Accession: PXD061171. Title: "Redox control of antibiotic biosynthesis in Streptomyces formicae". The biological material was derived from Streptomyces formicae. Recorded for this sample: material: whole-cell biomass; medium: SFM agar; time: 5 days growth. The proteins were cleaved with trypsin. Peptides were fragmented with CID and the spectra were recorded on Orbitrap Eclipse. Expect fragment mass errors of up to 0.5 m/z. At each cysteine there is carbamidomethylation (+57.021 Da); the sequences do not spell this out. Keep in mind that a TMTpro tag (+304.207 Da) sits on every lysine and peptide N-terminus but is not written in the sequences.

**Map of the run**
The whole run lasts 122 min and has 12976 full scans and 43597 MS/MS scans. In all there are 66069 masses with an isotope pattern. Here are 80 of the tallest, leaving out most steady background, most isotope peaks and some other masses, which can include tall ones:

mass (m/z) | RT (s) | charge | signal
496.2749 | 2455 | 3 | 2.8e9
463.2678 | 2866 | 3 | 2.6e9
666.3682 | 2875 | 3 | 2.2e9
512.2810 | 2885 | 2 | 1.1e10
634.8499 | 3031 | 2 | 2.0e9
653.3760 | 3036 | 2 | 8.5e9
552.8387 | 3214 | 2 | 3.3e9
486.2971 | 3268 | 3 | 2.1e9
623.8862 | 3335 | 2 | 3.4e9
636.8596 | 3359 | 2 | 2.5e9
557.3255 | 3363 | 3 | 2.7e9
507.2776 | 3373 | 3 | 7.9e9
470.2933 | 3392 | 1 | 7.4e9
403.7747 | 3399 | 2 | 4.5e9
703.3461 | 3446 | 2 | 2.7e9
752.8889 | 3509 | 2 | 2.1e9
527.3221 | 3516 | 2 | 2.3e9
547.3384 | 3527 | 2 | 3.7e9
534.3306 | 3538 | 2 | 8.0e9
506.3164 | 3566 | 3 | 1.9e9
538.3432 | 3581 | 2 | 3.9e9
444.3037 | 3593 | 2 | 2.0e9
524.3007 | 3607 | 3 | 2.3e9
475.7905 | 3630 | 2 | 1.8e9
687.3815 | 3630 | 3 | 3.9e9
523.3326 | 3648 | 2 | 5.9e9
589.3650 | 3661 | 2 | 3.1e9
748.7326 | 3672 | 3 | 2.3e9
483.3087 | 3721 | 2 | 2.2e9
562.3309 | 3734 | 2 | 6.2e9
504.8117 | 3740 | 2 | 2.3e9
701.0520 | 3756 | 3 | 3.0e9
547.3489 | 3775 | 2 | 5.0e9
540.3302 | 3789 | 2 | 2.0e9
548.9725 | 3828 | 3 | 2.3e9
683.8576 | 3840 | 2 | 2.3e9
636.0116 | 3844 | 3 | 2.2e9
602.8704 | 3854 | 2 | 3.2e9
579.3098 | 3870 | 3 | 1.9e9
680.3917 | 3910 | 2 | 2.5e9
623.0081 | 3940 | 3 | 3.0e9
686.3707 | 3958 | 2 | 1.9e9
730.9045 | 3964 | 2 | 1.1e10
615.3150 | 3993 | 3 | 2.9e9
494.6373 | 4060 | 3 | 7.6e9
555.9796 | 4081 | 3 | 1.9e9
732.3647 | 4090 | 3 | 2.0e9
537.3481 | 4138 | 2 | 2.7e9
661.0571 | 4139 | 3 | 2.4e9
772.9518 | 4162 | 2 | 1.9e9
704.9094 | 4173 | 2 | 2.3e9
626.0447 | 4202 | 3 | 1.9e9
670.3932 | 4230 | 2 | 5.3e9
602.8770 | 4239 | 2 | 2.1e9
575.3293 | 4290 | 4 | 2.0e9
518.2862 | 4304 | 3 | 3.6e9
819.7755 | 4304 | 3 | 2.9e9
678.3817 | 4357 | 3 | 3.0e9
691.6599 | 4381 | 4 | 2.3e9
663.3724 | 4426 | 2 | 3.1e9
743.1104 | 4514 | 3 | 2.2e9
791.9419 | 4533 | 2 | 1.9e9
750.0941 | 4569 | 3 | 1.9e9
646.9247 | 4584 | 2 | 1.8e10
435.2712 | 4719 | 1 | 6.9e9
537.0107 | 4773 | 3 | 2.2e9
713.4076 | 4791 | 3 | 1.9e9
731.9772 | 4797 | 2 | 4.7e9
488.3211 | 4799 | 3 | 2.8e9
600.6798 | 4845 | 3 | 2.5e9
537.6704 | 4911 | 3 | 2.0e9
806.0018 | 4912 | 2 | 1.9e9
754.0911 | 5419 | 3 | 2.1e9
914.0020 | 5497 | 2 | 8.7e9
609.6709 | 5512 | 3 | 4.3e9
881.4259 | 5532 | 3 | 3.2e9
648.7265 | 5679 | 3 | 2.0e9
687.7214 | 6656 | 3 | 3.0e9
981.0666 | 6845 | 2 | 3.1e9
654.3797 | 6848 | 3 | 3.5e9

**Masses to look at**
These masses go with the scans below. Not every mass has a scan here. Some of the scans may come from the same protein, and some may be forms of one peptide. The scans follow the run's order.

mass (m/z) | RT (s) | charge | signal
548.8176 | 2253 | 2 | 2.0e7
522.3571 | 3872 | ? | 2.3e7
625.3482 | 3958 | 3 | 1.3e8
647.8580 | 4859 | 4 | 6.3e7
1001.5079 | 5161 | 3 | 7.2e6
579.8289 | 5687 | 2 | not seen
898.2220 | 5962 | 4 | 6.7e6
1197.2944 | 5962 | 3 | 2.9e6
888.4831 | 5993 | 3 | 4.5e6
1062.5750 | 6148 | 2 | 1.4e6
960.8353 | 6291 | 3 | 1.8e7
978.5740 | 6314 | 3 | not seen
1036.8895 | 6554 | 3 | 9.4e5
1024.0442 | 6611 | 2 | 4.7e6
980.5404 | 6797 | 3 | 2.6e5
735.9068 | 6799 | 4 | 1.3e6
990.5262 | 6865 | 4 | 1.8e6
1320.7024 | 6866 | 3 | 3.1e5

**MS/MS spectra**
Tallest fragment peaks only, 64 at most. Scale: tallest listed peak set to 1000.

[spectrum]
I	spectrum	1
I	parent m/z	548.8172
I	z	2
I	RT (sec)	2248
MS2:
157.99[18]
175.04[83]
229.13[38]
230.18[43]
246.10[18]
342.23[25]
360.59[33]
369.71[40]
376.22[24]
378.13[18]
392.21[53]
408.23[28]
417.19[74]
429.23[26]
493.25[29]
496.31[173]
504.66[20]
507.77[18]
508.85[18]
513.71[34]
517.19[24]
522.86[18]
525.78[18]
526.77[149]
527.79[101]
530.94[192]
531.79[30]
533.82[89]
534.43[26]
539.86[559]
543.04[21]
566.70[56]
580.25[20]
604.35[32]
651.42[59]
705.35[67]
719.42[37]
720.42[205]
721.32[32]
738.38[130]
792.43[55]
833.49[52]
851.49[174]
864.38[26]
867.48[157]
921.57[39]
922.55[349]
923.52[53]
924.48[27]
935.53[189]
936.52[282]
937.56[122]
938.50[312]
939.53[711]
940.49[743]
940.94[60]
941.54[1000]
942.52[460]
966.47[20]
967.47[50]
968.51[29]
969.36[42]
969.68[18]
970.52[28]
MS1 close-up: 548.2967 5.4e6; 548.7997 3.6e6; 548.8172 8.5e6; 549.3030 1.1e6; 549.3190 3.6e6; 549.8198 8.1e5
Best candidate: STSASLAR (99%)
From: GH18 domain-containing protein (KY5_6635, A0A291QJM9)
Annotation:
y1 175.04
y2 246.10
y6 604.35
y7 705.35
b1 392.21
b2 493.25
b3 580.25
b4 651.42
b5 738.38
b6 851.49
b7 922.55
y2-NH3 229.13
y3-NH3 342.23
y4-NH3 429.23
b5-H2O 720.42
b6-H2O 833.49
precursor-H2O(2+) 539.86
b5-H2O 13C 721.32
b7 13C 923.52

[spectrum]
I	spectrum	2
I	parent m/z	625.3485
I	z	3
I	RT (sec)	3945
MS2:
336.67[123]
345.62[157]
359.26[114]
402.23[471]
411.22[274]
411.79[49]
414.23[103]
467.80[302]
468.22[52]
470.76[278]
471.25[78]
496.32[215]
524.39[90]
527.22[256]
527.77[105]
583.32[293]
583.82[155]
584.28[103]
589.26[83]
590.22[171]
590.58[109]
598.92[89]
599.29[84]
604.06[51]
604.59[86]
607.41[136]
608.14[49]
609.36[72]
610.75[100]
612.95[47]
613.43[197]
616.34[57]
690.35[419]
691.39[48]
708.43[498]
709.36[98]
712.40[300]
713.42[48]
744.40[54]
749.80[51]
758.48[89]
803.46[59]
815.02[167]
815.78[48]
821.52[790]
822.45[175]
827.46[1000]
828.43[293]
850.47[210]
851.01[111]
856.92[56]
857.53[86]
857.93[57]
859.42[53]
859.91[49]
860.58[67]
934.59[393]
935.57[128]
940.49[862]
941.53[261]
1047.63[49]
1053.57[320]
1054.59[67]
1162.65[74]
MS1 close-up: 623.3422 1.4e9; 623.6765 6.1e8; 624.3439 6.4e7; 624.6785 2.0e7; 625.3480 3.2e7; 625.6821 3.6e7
Best candidate: NTSTILIDESHLAR (99%)
From: Methylmalonyl-CoA mutase (KY5_0405, A0A291Q1M1)
Annotation:
y3 359.26
y4 496.32
y5 583.32
y6 712.40
y7 827.46
y7(2+) 414.23
y8 940.49
y8(2+) 470.76
y9 1053.57
y9(2+) 527.22
y10(2+) 583.82
b3 607.41
b4 708.43
b5 821.52
b6 934.59
b6(2+) 467.80
b7 1047.63
b7(2+) 524.39
b8 1162.65
b11(2+) 758.48
b12(2+) 815.02
b13(2+) 850.47
b3-H2O 589.26
b5-H2O 803.46
b10(2+) or b4-H2O 690.35
b4 13C 709.36
y6 13C 713.42
b5 13C 822.45
y7 13C 828.43
b6 13C 935.57
y8 13C 941.53
y9 13C 1054.59

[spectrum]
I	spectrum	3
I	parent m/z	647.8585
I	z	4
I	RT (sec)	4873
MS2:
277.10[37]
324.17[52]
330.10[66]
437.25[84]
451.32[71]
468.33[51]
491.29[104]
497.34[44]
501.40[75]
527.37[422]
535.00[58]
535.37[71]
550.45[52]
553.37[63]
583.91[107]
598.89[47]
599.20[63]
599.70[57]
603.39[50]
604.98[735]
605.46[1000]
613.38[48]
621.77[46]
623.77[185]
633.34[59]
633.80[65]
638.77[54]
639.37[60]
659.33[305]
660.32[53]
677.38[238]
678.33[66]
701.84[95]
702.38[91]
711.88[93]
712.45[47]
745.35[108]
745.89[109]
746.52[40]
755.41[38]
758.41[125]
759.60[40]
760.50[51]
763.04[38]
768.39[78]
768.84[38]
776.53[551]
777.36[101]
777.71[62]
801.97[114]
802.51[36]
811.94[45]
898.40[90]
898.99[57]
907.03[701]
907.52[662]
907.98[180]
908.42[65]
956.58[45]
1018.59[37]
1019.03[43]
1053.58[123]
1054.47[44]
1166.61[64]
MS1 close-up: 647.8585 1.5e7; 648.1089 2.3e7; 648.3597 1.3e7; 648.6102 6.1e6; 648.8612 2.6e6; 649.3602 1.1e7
Best candidate: ADVSVPILSHVLPSNSDHLQR (99%)
From: GDP-mannose 6-dehydrogenase (KY5_0166c, A0A291Q116)
Annotation:
y4 553.37
y6 755.41
y9 1053.58
y9(2+) 527.37
y10 1166.61
y10(2+) 583.91
y11(2+) 633.34
y12(2+) 701.84
y13(2+) 745.35
y14(2+) 801.97
y16(2+) 907.03
y16(3+) 605.46
b2 491.29
b4 677.38
b5 776.53
b6(2+) 437.25
b11(2+) 711.88
b17(2+) 1018.59
b4-H2O 659.33
b5-H2O 758.41
y16-H2O(2+) or y16-NH3(2+) 898.40
b4-H2O 13C 660.32
b4 13C 678.33
b5-H2O 13C 759.60
b5 13C 777.36
y9 13C 1054.47

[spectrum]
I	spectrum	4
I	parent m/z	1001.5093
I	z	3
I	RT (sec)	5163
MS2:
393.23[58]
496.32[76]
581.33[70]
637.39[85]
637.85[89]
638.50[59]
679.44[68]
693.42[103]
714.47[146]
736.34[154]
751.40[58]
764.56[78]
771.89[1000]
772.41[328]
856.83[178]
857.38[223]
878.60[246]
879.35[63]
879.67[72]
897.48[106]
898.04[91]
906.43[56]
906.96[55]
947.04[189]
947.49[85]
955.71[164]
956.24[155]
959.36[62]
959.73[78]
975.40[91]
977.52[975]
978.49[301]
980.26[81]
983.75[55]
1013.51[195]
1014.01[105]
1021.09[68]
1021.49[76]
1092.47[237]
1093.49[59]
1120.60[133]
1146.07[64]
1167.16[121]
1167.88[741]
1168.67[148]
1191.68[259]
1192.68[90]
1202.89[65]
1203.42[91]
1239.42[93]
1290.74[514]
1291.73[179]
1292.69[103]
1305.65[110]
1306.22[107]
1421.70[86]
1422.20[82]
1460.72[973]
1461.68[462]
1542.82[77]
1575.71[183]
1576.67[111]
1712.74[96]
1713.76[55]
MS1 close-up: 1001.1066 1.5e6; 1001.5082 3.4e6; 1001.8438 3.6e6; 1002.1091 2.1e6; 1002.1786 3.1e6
Best candidate: LFQAGGIEAVHDPATVDPETAADAFR (99%)
From: Methylmalonyl-CoA mutase (KY5_0405, A0A291Q1M1)
Annotation:
y3 393.23
y7 751.40
y9 977.52
y10 1092.47
y14 1460.72
y15 1575.71
y16 1712.74
y16(2+) 857.38
b3 693.42
b4 764.56
b6 878.60
b7(2+) 496.32
b8 1120.60
b9 1191.68
b10 1290.74
b11(2+) 714.47
b12 1542.82
b12(2+) 771.89
b16(2+) 956.24
b17(2+) 1013.51
b23(2+) 1305.65
b16-H2O(2+) 947.04
b15-H2O(2+) or y17-H2O(2+) 897.48
y9 13C 978.49
y10 13C 1093.49
b9 13C 1192.68
b10 13C 1291.73
y14 13C 1461.68
y15 13C 1576.67
y16 13C 1713.76

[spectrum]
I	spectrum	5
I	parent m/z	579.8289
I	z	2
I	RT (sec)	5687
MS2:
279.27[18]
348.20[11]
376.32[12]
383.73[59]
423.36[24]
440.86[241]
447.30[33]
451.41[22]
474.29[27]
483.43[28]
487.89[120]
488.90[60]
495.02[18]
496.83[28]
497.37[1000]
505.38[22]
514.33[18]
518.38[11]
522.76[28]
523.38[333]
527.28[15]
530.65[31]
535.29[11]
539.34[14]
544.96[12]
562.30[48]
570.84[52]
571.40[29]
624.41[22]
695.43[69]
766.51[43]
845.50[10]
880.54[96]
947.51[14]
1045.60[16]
Best candidate: ATFAANLF (90%)
From: Methylmalonyl-CoA mutase (KY5_0405, A0A291Q1M1)
Annotation:
y2 279.27
b3 624.41
b4 695.43
b5 766.51
b6 880.54
y4-NH3 447.30
precursor-H2O(2+) 570.84

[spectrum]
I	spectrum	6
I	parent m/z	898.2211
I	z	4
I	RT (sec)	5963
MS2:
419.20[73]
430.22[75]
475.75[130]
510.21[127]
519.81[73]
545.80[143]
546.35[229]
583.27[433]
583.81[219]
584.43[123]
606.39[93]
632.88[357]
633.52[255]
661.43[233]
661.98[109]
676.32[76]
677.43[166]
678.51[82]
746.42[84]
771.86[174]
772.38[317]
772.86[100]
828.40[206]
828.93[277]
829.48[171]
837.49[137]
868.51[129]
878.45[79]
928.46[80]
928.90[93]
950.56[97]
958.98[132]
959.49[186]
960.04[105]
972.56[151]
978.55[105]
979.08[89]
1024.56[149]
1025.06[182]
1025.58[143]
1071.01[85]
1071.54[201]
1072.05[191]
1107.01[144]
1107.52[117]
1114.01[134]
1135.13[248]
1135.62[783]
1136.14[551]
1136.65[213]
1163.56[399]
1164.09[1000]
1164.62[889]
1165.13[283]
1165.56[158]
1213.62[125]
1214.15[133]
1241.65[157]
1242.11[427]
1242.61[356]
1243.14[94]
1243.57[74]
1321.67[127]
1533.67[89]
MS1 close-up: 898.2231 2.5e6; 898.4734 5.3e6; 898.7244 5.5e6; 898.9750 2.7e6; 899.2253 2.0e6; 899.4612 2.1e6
Best candidate: TTVACLSAGVGGADAVTVLPFDHSLGLPDAFAR (99%)
From: Methylmalonyl-CoA mutase (KY5_0405, A0A291Q1M1)
Annotation:
y6 676.32
y9 959.49
y14(2+) 771.86
y16(2+) 878.45
y17(2+) 928.90
y20(2+) 1071.54
y21(2+) 1107.01
y22(2+) 1135.13
y23(2+) 1164.09
y24(2+) 1213.62
y25(2+) 1242.11
b3 606.39
b4 677.43
b5 837.49
b5(2+) 419.20
b6 950.56
b9(2+) 583.27
b10(2+) 632.88
b11 1321.67
b19(2+) 1024.56
b18-H2O(2+) 958.98
b4 13C 678.51

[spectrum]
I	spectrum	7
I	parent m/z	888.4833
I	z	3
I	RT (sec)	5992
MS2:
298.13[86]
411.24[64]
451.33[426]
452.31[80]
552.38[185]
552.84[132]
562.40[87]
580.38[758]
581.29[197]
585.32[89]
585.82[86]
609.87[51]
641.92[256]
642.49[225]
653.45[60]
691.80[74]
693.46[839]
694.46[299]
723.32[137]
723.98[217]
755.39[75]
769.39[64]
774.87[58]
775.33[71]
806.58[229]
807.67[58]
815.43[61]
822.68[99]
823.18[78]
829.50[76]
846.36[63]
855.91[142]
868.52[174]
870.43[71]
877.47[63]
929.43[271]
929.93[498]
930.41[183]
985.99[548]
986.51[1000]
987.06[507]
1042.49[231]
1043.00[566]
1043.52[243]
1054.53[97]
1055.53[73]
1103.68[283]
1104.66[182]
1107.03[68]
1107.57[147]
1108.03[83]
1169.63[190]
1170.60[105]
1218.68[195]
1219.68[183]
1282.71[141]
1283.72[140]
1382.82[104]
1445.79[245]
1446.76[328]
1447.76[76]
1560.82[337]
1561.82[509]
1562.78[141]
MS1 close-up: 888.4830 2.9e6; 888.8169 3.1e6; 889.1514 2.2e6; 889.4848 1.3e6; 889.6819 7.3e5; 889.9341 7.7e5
Best candidate: VTSYIDADLYDPEAILEK (99%)
From: S-adenosyl methyltransferase (KY5_6583c, A0A291QIR1)
Annotation:
y1 451.33
y2 580.38
y3 693.46
y4 806.58
y5 877.47
y7 1103.68
y7(2+) 552.38
y8 1218.68
y8(2+) 609.87
y9(2+) 691.80
b4 755.39
b5 868.52
b7 1054.53
b8 1169.63
b8(2+) 585.32
b9 1282.71
b9(2+) 641.92
b10 1445.79
b10(2+) 723.32
b11 1560.82
b12(2+) 829.50
b14(2+) 929.93
b15(2+) 985.99
b16(2+) 1043.00
b17(2+) 1107.03
y2-H2O 562.40
y1 13C 452.31
y2 13C 581.29
y3 13C 694.46
y4 13C 807.67
b7 13C 1055.53
y7 13C 1104.66
b8 13C 1170.60
y8 13C 1219.68
b9 13C 1283.72

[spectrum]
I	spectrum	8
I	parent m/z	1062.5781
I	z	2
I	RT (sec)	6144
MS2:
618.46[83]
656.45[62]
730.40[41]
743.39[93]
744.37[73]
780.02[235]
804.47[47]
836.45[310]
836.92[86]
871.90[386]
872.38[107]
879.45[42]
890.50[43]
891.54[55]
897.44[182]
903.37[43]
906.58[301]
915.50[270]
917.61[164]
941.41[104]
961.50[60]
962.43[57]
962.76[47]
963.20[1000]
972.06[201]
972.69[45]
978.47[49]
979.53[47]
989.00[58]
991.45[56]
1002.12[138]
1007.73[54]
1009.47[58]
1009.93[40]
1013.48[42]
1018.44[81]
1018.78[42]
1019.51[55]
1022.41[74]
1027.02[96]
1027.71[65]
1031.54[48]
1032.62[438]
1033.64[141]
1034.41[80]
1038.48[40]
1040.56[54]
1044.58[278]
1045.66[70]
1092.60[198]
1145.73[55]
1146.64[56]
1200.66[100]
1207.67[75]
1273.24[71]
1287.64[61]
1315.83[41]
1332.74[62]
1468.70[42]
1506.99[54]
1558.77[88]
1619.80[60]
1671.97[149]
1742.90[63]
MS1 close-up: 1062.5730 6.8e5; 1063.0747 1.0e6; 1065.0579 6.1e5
Best candidate: TVIGELDPASGDVIASLY (99%)
From: GDP-mannose 6-dehydrogenase (KY5_0166c, A0A291Q116)
Annotation:
y11 1092.60
y12 1207.67
y16 1619.80
b3 618.46
b5 804.47
b6 917.61
b7 1032.62
b9 1200.66
b10 1287.64
b13 1558.77
b14 1671.97
b15 1742.90
b7 13C 1033.64

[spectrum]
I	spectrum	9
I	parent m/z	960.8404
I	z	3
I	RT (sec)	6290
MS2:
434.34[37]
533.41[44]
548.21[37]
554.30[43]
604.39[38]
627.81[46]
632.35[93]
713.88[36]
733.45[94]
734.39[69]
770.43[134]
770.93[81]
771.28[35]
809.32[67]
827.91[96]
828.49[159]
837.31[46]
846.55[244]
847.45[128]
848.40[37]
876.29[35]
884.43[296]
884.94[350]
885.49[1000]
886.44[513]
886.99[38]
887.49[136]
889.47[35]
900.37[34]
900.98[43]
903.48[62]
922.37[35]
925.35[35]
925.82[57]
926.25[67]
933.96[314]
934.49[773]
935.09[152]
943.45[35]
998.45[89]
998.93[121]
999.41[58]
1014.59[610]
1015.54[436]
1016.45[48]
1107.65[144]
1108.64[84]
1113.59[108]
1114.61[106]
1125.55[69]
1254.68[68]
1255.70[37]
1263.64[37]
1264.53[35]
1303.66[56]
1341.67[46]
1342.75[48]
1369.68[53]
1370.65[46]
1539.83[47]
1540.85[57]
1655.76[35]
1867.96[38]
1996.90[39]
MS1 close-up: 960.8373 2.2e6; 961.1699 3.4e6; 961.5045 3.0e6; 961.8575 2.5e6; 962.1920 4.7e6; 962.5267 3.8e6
Best candidate: EVAEIGGFFDGLDLVEPGVEQVTR (99%)
From: S-adenosyl methyltransferase (KY5_6583c, A0A291QIR1)
Annotation:
y5 632.35
y8 885.49
y9 1014.59
y10 1113.59
y12 1341.67
b1 434.34
b2 533.41
b3 604.39
b4 733.45
b5 846.55
b6 903.48
b8 1107.65
b9 1254.68
b10 1369.68
b12 1539.83
b13(2+) 827.91
b14(2+) 884.94
b15(2+) 934.49
b16(2+) 998.93
b12(2+) or y7-H2O 770.43
b5 13C 847.45
y8 13C 886.44
y9 13C 1015.54
b8 13C 1108.64
b9 13C 1255.70
y12 13C 1342.75
b10 13C 1370.65

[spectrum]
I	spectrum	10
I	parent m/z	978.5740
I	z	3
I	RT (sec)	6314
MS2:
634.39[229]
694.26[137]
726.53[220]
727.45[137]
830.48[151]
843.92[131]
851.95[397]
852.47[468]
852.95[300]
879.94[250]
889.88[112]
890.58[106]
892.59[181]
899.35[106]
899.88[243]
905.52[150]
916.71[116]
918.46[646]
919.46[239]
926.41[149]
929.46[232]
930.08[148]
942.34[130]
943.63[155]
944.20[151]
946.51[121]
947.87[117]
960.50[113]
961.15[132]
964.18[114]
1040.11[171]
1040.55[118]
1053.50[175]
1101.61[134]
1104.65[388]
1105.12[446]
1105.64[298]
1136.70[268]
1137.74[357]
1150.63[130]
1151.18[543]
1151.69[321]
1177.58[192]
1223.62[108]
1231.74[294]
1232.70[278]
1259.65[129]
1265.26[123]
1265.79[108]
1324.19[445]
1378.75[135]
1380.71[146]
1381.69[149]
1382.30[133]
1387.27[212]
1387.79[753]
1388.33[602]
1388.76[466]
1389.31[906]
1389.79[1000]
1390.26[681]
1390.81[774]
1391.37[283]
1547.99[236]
Best candidate: TLDVLAQADRPLSLPALEPLVELR (90%)
From: DNA 3'-5' helicase (KY5_5947c, A0A291QHP7)
Annotation:
y6 726.53
y10 1136.70
y15(2+) 852.47
y20(2+) 1101.61
y21(2+) 1150.63
b3 634.39
b9 1231.74
b10 1387.79
b14(2+) 899.88
b17(2+) 1040.11
b18(2+) 1105.12
b21(2+) 1259.65
b22(2+) 1324.19
b23(2+) 1380.71
b14-H2O(2+) 890.58
b9 13C 1232.70

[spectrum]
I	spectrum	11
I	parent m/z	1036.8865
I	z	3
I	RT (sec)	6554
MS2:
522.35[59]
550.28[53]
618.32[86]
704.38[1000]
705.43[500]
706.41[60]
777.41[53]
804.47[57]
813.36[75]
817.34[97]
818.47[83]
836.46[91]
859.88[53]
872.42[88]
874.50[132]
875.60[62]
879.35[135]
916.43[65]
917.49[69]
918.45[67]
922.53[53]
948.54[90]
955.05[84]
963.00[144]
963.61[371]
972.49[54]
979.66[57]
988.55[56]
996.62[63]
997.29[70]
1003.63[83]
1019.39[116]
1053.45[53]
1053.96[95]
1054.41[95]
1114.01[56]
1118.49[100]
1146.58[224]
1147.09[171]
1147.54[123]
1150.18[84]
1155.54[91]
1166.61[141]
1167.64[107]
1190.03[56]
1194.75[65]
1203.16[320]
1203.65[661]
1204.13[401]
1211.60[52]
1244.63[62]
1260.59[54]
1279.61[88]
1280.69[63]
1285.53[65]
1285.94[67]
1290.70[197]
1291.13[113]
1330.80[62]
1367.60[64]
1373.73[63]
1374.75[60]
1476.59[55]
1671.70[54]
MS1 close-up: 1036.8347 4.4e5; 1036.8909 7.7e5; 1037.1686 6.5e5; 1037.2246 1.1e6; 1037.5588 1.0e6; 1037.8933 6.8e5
Against scan 8, the neutral mass is about 984.50 Da heavier. Shared peaks include that scan's b3, b5 and b6.
Best candidate: TVIGELDPASGDVIASLYEGLPGEVFR (90%)
From: GDP-mannose 6-dehydrogenase (KY5_0166c, A0A291Q116)
Annotation:
y4 550.28
y6 704.38
y7 817.34
y8 874.50
y9 1003.63
y10 1166.61
y11 1279.61
y18(2+) 955.05
b3 618.32
b5 804.47
b6 917.49
b14(2+) 836.46
b15(2+) 872.42
b18(2+) 1053.96
b19(2+) 1118.49
b20(2+) 1146.58
b21(2+) 1203.16
b17-H2O(2+) 963.00
y6 13C 705.43
y8 13C 875.60
y10 13C 1167.64
y11 13C 1280.69

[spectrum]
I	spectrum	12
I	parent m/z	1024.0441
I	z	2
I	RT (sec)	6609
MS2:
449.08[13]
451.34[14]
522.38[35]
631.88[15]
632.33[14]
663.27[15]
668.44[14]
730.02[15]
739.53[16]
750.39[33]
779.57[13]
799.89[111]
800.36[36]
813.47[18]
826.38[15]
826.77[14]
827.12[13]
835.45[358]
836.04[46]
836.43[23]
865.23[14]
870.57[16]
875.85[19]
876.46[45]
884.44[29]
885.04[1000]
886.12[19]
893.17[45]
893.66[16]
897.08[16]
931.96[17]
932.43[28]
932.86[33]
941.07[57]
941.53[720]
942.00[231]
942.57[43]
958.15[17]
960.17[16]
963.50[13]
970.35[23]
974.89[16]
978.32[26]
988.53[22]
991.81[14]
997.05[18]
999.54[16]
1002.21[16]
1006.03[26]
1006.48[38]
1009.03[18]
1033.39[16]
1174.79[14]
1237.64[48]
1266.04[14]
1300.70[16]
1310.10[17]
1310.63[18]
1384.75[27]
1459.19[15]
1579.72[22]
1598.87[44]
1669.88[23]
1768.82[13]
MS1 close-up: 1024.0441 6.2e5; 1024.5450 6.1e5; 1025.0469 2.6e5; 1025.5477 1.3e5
Best candidate: YSLANGGGNVFDVAVIF (90%)
From: GH18 domain-containing protein (KY5_6635, A0A291QJM9)
Annotation:
y16 1579.72
b10 1237.64
b11 1384.75
b13 1598.87
b13(2+) 799.89
b14 1669.88
b5-H2O 835.45

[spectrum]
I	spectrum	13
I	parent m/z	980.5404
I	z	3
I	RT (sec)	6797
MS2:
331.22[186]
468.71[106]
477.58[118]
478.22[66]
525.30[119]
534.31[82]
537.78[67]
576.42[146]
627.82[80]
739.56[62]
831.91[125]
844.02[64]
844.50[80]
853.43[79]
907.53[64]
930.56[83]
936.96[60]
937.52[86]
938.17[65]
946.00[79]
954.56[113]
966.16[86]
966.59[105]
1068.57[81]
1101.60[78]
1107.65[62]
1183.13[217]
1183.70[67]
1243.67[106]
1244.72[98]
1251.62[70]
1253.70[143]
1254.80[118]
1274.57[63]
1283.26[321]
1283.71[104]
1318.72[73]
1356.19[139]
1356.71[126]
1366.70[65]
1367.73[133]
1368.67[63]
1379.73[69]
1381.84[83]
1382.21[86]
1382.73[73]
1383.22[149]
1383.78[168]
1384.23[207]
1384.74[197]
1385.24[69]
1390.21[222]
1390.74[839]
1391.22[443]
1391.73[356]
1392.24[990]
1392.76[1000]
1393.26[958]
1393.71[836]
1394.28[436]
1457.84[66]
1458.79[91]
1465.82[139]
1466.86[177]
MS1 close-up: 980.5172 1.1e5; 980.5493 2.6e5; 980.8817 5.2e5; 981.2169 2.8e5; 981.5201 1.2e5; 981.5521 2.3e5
Best candidate: ATVYNTLGELVTLGEVLEVSTDRR (90%)
From: Transcriptional regulator, FUR family (KY5_5331c, A0A291QF63)
Annotation:
y2 331.22
y9(2+) 537.78
y15(2+) 844.02
y17(2+) 936.96
b3 576.42
b4 739.56
b5 853.43
b6 954.56
b9 1253.70
b10 1366.70
b11 1465.82
b23(2+) 1383.22
y11-NH3 1243.67
y12-NH3 1356.71
y13-NH3 1457.84
b8-NH3 1107.65
y11-NH3 13C 1244.72
b9 13C 1254.80

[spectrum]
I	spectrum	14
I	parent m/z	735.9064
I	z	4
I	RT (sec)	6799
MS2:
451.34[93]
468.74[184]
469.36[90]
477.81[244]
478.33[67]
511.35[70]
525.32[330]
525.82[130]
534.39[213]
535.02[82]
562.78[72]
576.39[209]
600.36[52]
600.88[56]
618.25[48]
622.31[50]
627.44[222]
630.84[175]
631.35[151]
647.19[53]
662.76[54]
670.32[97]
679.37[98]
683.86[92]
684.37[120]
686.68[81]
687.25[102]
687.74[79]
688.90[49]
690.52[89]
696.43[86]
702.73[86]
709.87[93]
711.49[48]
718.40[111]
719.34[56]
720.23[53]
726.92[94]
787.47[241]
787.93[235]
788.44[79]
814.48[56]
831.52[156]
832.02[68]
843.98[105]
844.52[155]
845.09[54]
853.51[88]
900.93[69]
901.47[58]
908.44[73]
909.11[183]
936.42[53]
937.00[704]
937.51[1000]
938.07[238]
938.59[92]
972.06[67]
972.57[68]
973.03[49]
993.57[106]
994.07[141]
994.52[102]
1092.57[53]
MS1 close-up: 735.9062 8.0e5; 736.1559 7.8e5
Best candidate: ATVYNTLGELVTLGEVLEVSTDRR with an M+1 precursor (90%)
From: Transcriptional regulator, FUR family (KY5_5331c, A0A291QF63)
Annotation:
y11(2+) 630.84
y12(2+) 687.25
y14(2+) 787.47
y14(3+) 525.32
y15(2+) 843.98
y16(2+) 908.44
y17(2+) 937.00
y18(2+) 993.57
b3 576.39
b5 853.51
b6-H2O 936.42
b13-H2O(2+) 831.52

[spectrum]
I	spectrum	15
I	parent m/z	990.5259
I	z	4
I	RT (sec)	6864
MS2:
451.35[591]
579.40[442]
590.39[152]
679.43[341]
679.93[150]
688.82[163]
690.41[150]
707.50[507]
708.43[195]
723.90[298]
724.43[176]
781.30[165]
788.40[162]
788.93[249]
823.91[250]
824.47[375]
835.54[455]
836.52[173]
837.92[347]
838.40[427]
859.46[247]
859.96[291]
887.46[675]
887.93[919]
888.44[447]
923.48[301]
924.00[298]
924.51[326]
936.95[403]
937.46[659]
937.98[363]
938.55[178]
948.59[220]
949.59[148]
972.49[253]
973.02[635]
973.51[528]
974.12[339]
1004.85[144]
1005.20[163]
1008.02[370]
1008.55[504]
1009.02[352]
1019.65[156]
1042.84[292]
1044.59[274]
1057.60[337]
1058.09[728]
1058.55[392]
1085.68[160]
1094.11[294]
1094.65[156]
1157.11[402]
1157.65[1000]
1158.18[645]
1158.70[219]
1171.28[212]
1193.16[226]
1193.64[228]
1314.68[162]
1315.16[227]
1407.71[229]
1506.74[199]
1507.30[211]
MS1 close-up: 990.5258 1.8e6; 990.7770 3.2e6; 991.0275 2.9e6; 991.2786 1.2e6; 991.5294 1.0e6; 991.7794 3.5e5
Best candidate: AVDPEDTETLADLVVAAVQAANENAQALQQQK (90%)
From: Nucleoid-associated protein KY5_4283 (KY5_4283, A0A291QC68)
Annotation:
y1 451.35
y2 579.40
y3 707.50
y4 835.54
y5 948.59
y6 1019.65
y12(2+) 823.91
y13(2+) 859.46
y14(2+) 923.48
b3 590.39
b16(2+) 972.49
b17(2+) 1008.02
b18(2+) 1057.60
b20(2+) 1157.11
y3-NH3 690.41
y11(2+) or a5 788.40
y3 13C 708.43
y4 13C 836.52
y5 13C 949.59

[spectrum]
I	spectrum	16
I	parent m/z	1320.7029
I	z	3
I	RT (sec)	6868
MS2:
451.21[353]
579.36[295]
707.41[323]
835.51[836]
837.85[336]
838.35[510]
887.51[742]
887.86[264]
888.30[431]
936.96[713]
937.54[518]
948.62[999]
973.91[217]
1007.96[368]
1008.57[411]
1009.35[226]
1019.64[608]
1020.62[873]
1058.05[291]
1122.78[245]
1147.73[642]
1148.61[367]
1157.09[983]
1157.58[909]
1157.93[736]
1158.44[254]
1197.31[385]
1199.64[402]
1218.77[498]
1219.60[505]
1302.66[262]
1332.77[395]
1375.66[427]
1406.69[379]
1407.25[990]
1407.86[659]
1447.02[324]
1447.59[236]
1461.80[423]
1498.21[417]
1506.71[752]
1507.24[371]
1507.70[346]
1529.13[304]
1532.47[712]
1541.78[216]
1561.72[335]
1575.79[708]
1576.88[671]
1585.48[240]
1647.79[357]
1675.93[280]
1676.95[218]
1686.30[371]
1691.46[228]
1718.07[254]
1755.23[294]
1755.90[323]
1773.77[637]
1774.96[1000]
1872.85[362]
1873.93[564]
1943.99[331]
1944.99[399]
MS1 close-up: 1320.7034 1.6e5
Best candidate: AVDPEDTETLADLVVAAVQAANENAQALQQQK with an M+1 precursor (85%); else AVDPEDTETLADLVVAAVQAAN(deam)ENAQALQQQK (15%)
From: Nucleoid-associated protein KY5_4283 (KY5_4283, A0A291QC68)
Annotation for the first candidate:
y1 451.21
y2 579.36
y3 707.41
y4 835.51
y5 948.62
y6 1019.64
y7 1147.73
y8 1218.77
y9 1332.77
y10 1461.80
y11 1575.79
y13 1718.07
y20(2+) 1199.64
b10 1375.66
b12 1561.72
b15 1872.85
b16 1943.99
b17(2+) 1007.96
b18(2+) 1058.05
b20(2+) 1157.09
b25(2+) 1406.69
b27(2+) 1506.71
b31(2+) 1755.23
b14-H2O 1755.90
y7 13C 1148.61
y11 13C 1576.88

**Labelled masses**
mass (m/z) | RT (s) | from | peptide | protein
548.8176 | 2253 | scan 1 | STSASLAR | GH18 domain-containing protein (A0A291QJM9)
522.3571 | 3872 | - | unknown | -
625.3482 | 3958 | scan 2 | NTSTILIDESHLAR | Methylmalonyl-CoA mutase (A0A291Q1M1)
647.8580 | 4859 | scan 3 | ADVSVPILSHVLPSNSDHLQR | GDP-mannose 6-dehydrogenase (A0A291Q116)
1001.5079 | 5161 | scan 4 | LFQAGGIEAVHDPATVDPETAADAFR | Methylmalonyl-CoA mutase (A0A291Q1M1)
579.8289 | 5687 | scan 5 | ATFAANLF | Methylmalonyl-CoA mutase (A0A291Q1M1)
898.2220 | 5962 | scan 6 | TTVACLSAGVGGADAVTVLPFDHSLGLPDAFAR | Methylmalonyl-CoA mutase (A0A291Q1M1)
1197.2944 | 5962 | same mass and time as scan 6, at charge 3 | TTVACLSAGVGGADAVTVLPFDHSLGLPDAFAR | Methylmalonyl-CoA mutase (A0A291Q1M1)
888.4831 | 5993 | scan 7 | VTSYIDADLYDPEAILEK | S-adenosyl methyltransferase (A0A291QIR1)
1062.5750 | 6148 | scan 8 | TVIGELDPASGDVIASLY | GDP-mannose 6-dehydrogenase (A0A291Q116)
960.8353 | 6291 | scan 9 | EVAEIGGFFDGLDLVEPGVEQVTR | S-adenosyl methyltransferase (A0A291QIR1)
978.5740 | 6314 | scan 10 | TLDVLAQADRPLSLPALEPLVELR | DNA 3'-5' helicase (A0A291QHP7)
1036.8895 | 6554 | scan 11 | TVIGELDPASGDVIASLYEGLPGEVFR | GDP-mannose 6-dehydrogenase (A0A291Q116)
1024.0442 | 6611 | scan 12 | YSLANGGGNVFDVAVIF | GH18 domain-containing protein (A0A291QJM9)
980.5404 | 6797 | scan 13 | ATVYNTLGELVTLGEVLEVSTDRR | Transcriptional regulator, FUR family (A0A291QF63)
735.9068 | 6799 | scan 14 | ATVYNTLGELVTLGEVLEVSTDRR with an M+1 precursor | Transcriptional regulator, FUR family (A0A291QF63)
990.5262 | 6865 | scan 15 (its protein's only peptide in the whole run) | AVDPEDTETLADLVVAAVQAANENAQALQQQK | Nucleoid-associated protein KY5_4283 (A0A291QC68) (rests on one peptide)
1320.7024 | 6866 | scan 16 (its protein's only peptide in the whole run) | AVDPEDTETLADLVVAAVQAANENAQALQQQK with an M+1 precursor | Nucleoid-associated protein KY5_4283 (A0A291QC68) (rests on one peptide)

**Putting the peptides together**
- Scans 1 and 12: 2 peptides of GH18 domain-containing protein (KY5_6635, A0A291QJM9). These scans cover residues 64-80 and 260-267 of its 307 residues.
- Scans 2, 4, 5 and 6: 4 peptides of Methylmalonyl-CoA mutase (KY5_0405, A0A291Q1M1). These scans cover residues 327-359, 364-377 and 514-545 of its 615 residues.
- Scans 3, 8 and 11: 3 peptides of GDP-mannose 6-dehydrogenase (KY5_0166c, A0A291Q116). These scans cover residues 177-203 and 286-306 of its 441 residues.
- Scans 7 and 9: 2 peptides of S-adenosyl methyltransferase (KY5_6583c, A0A291QIR1). These scans cover residues 144-161 and 237-260 of its 281 residues.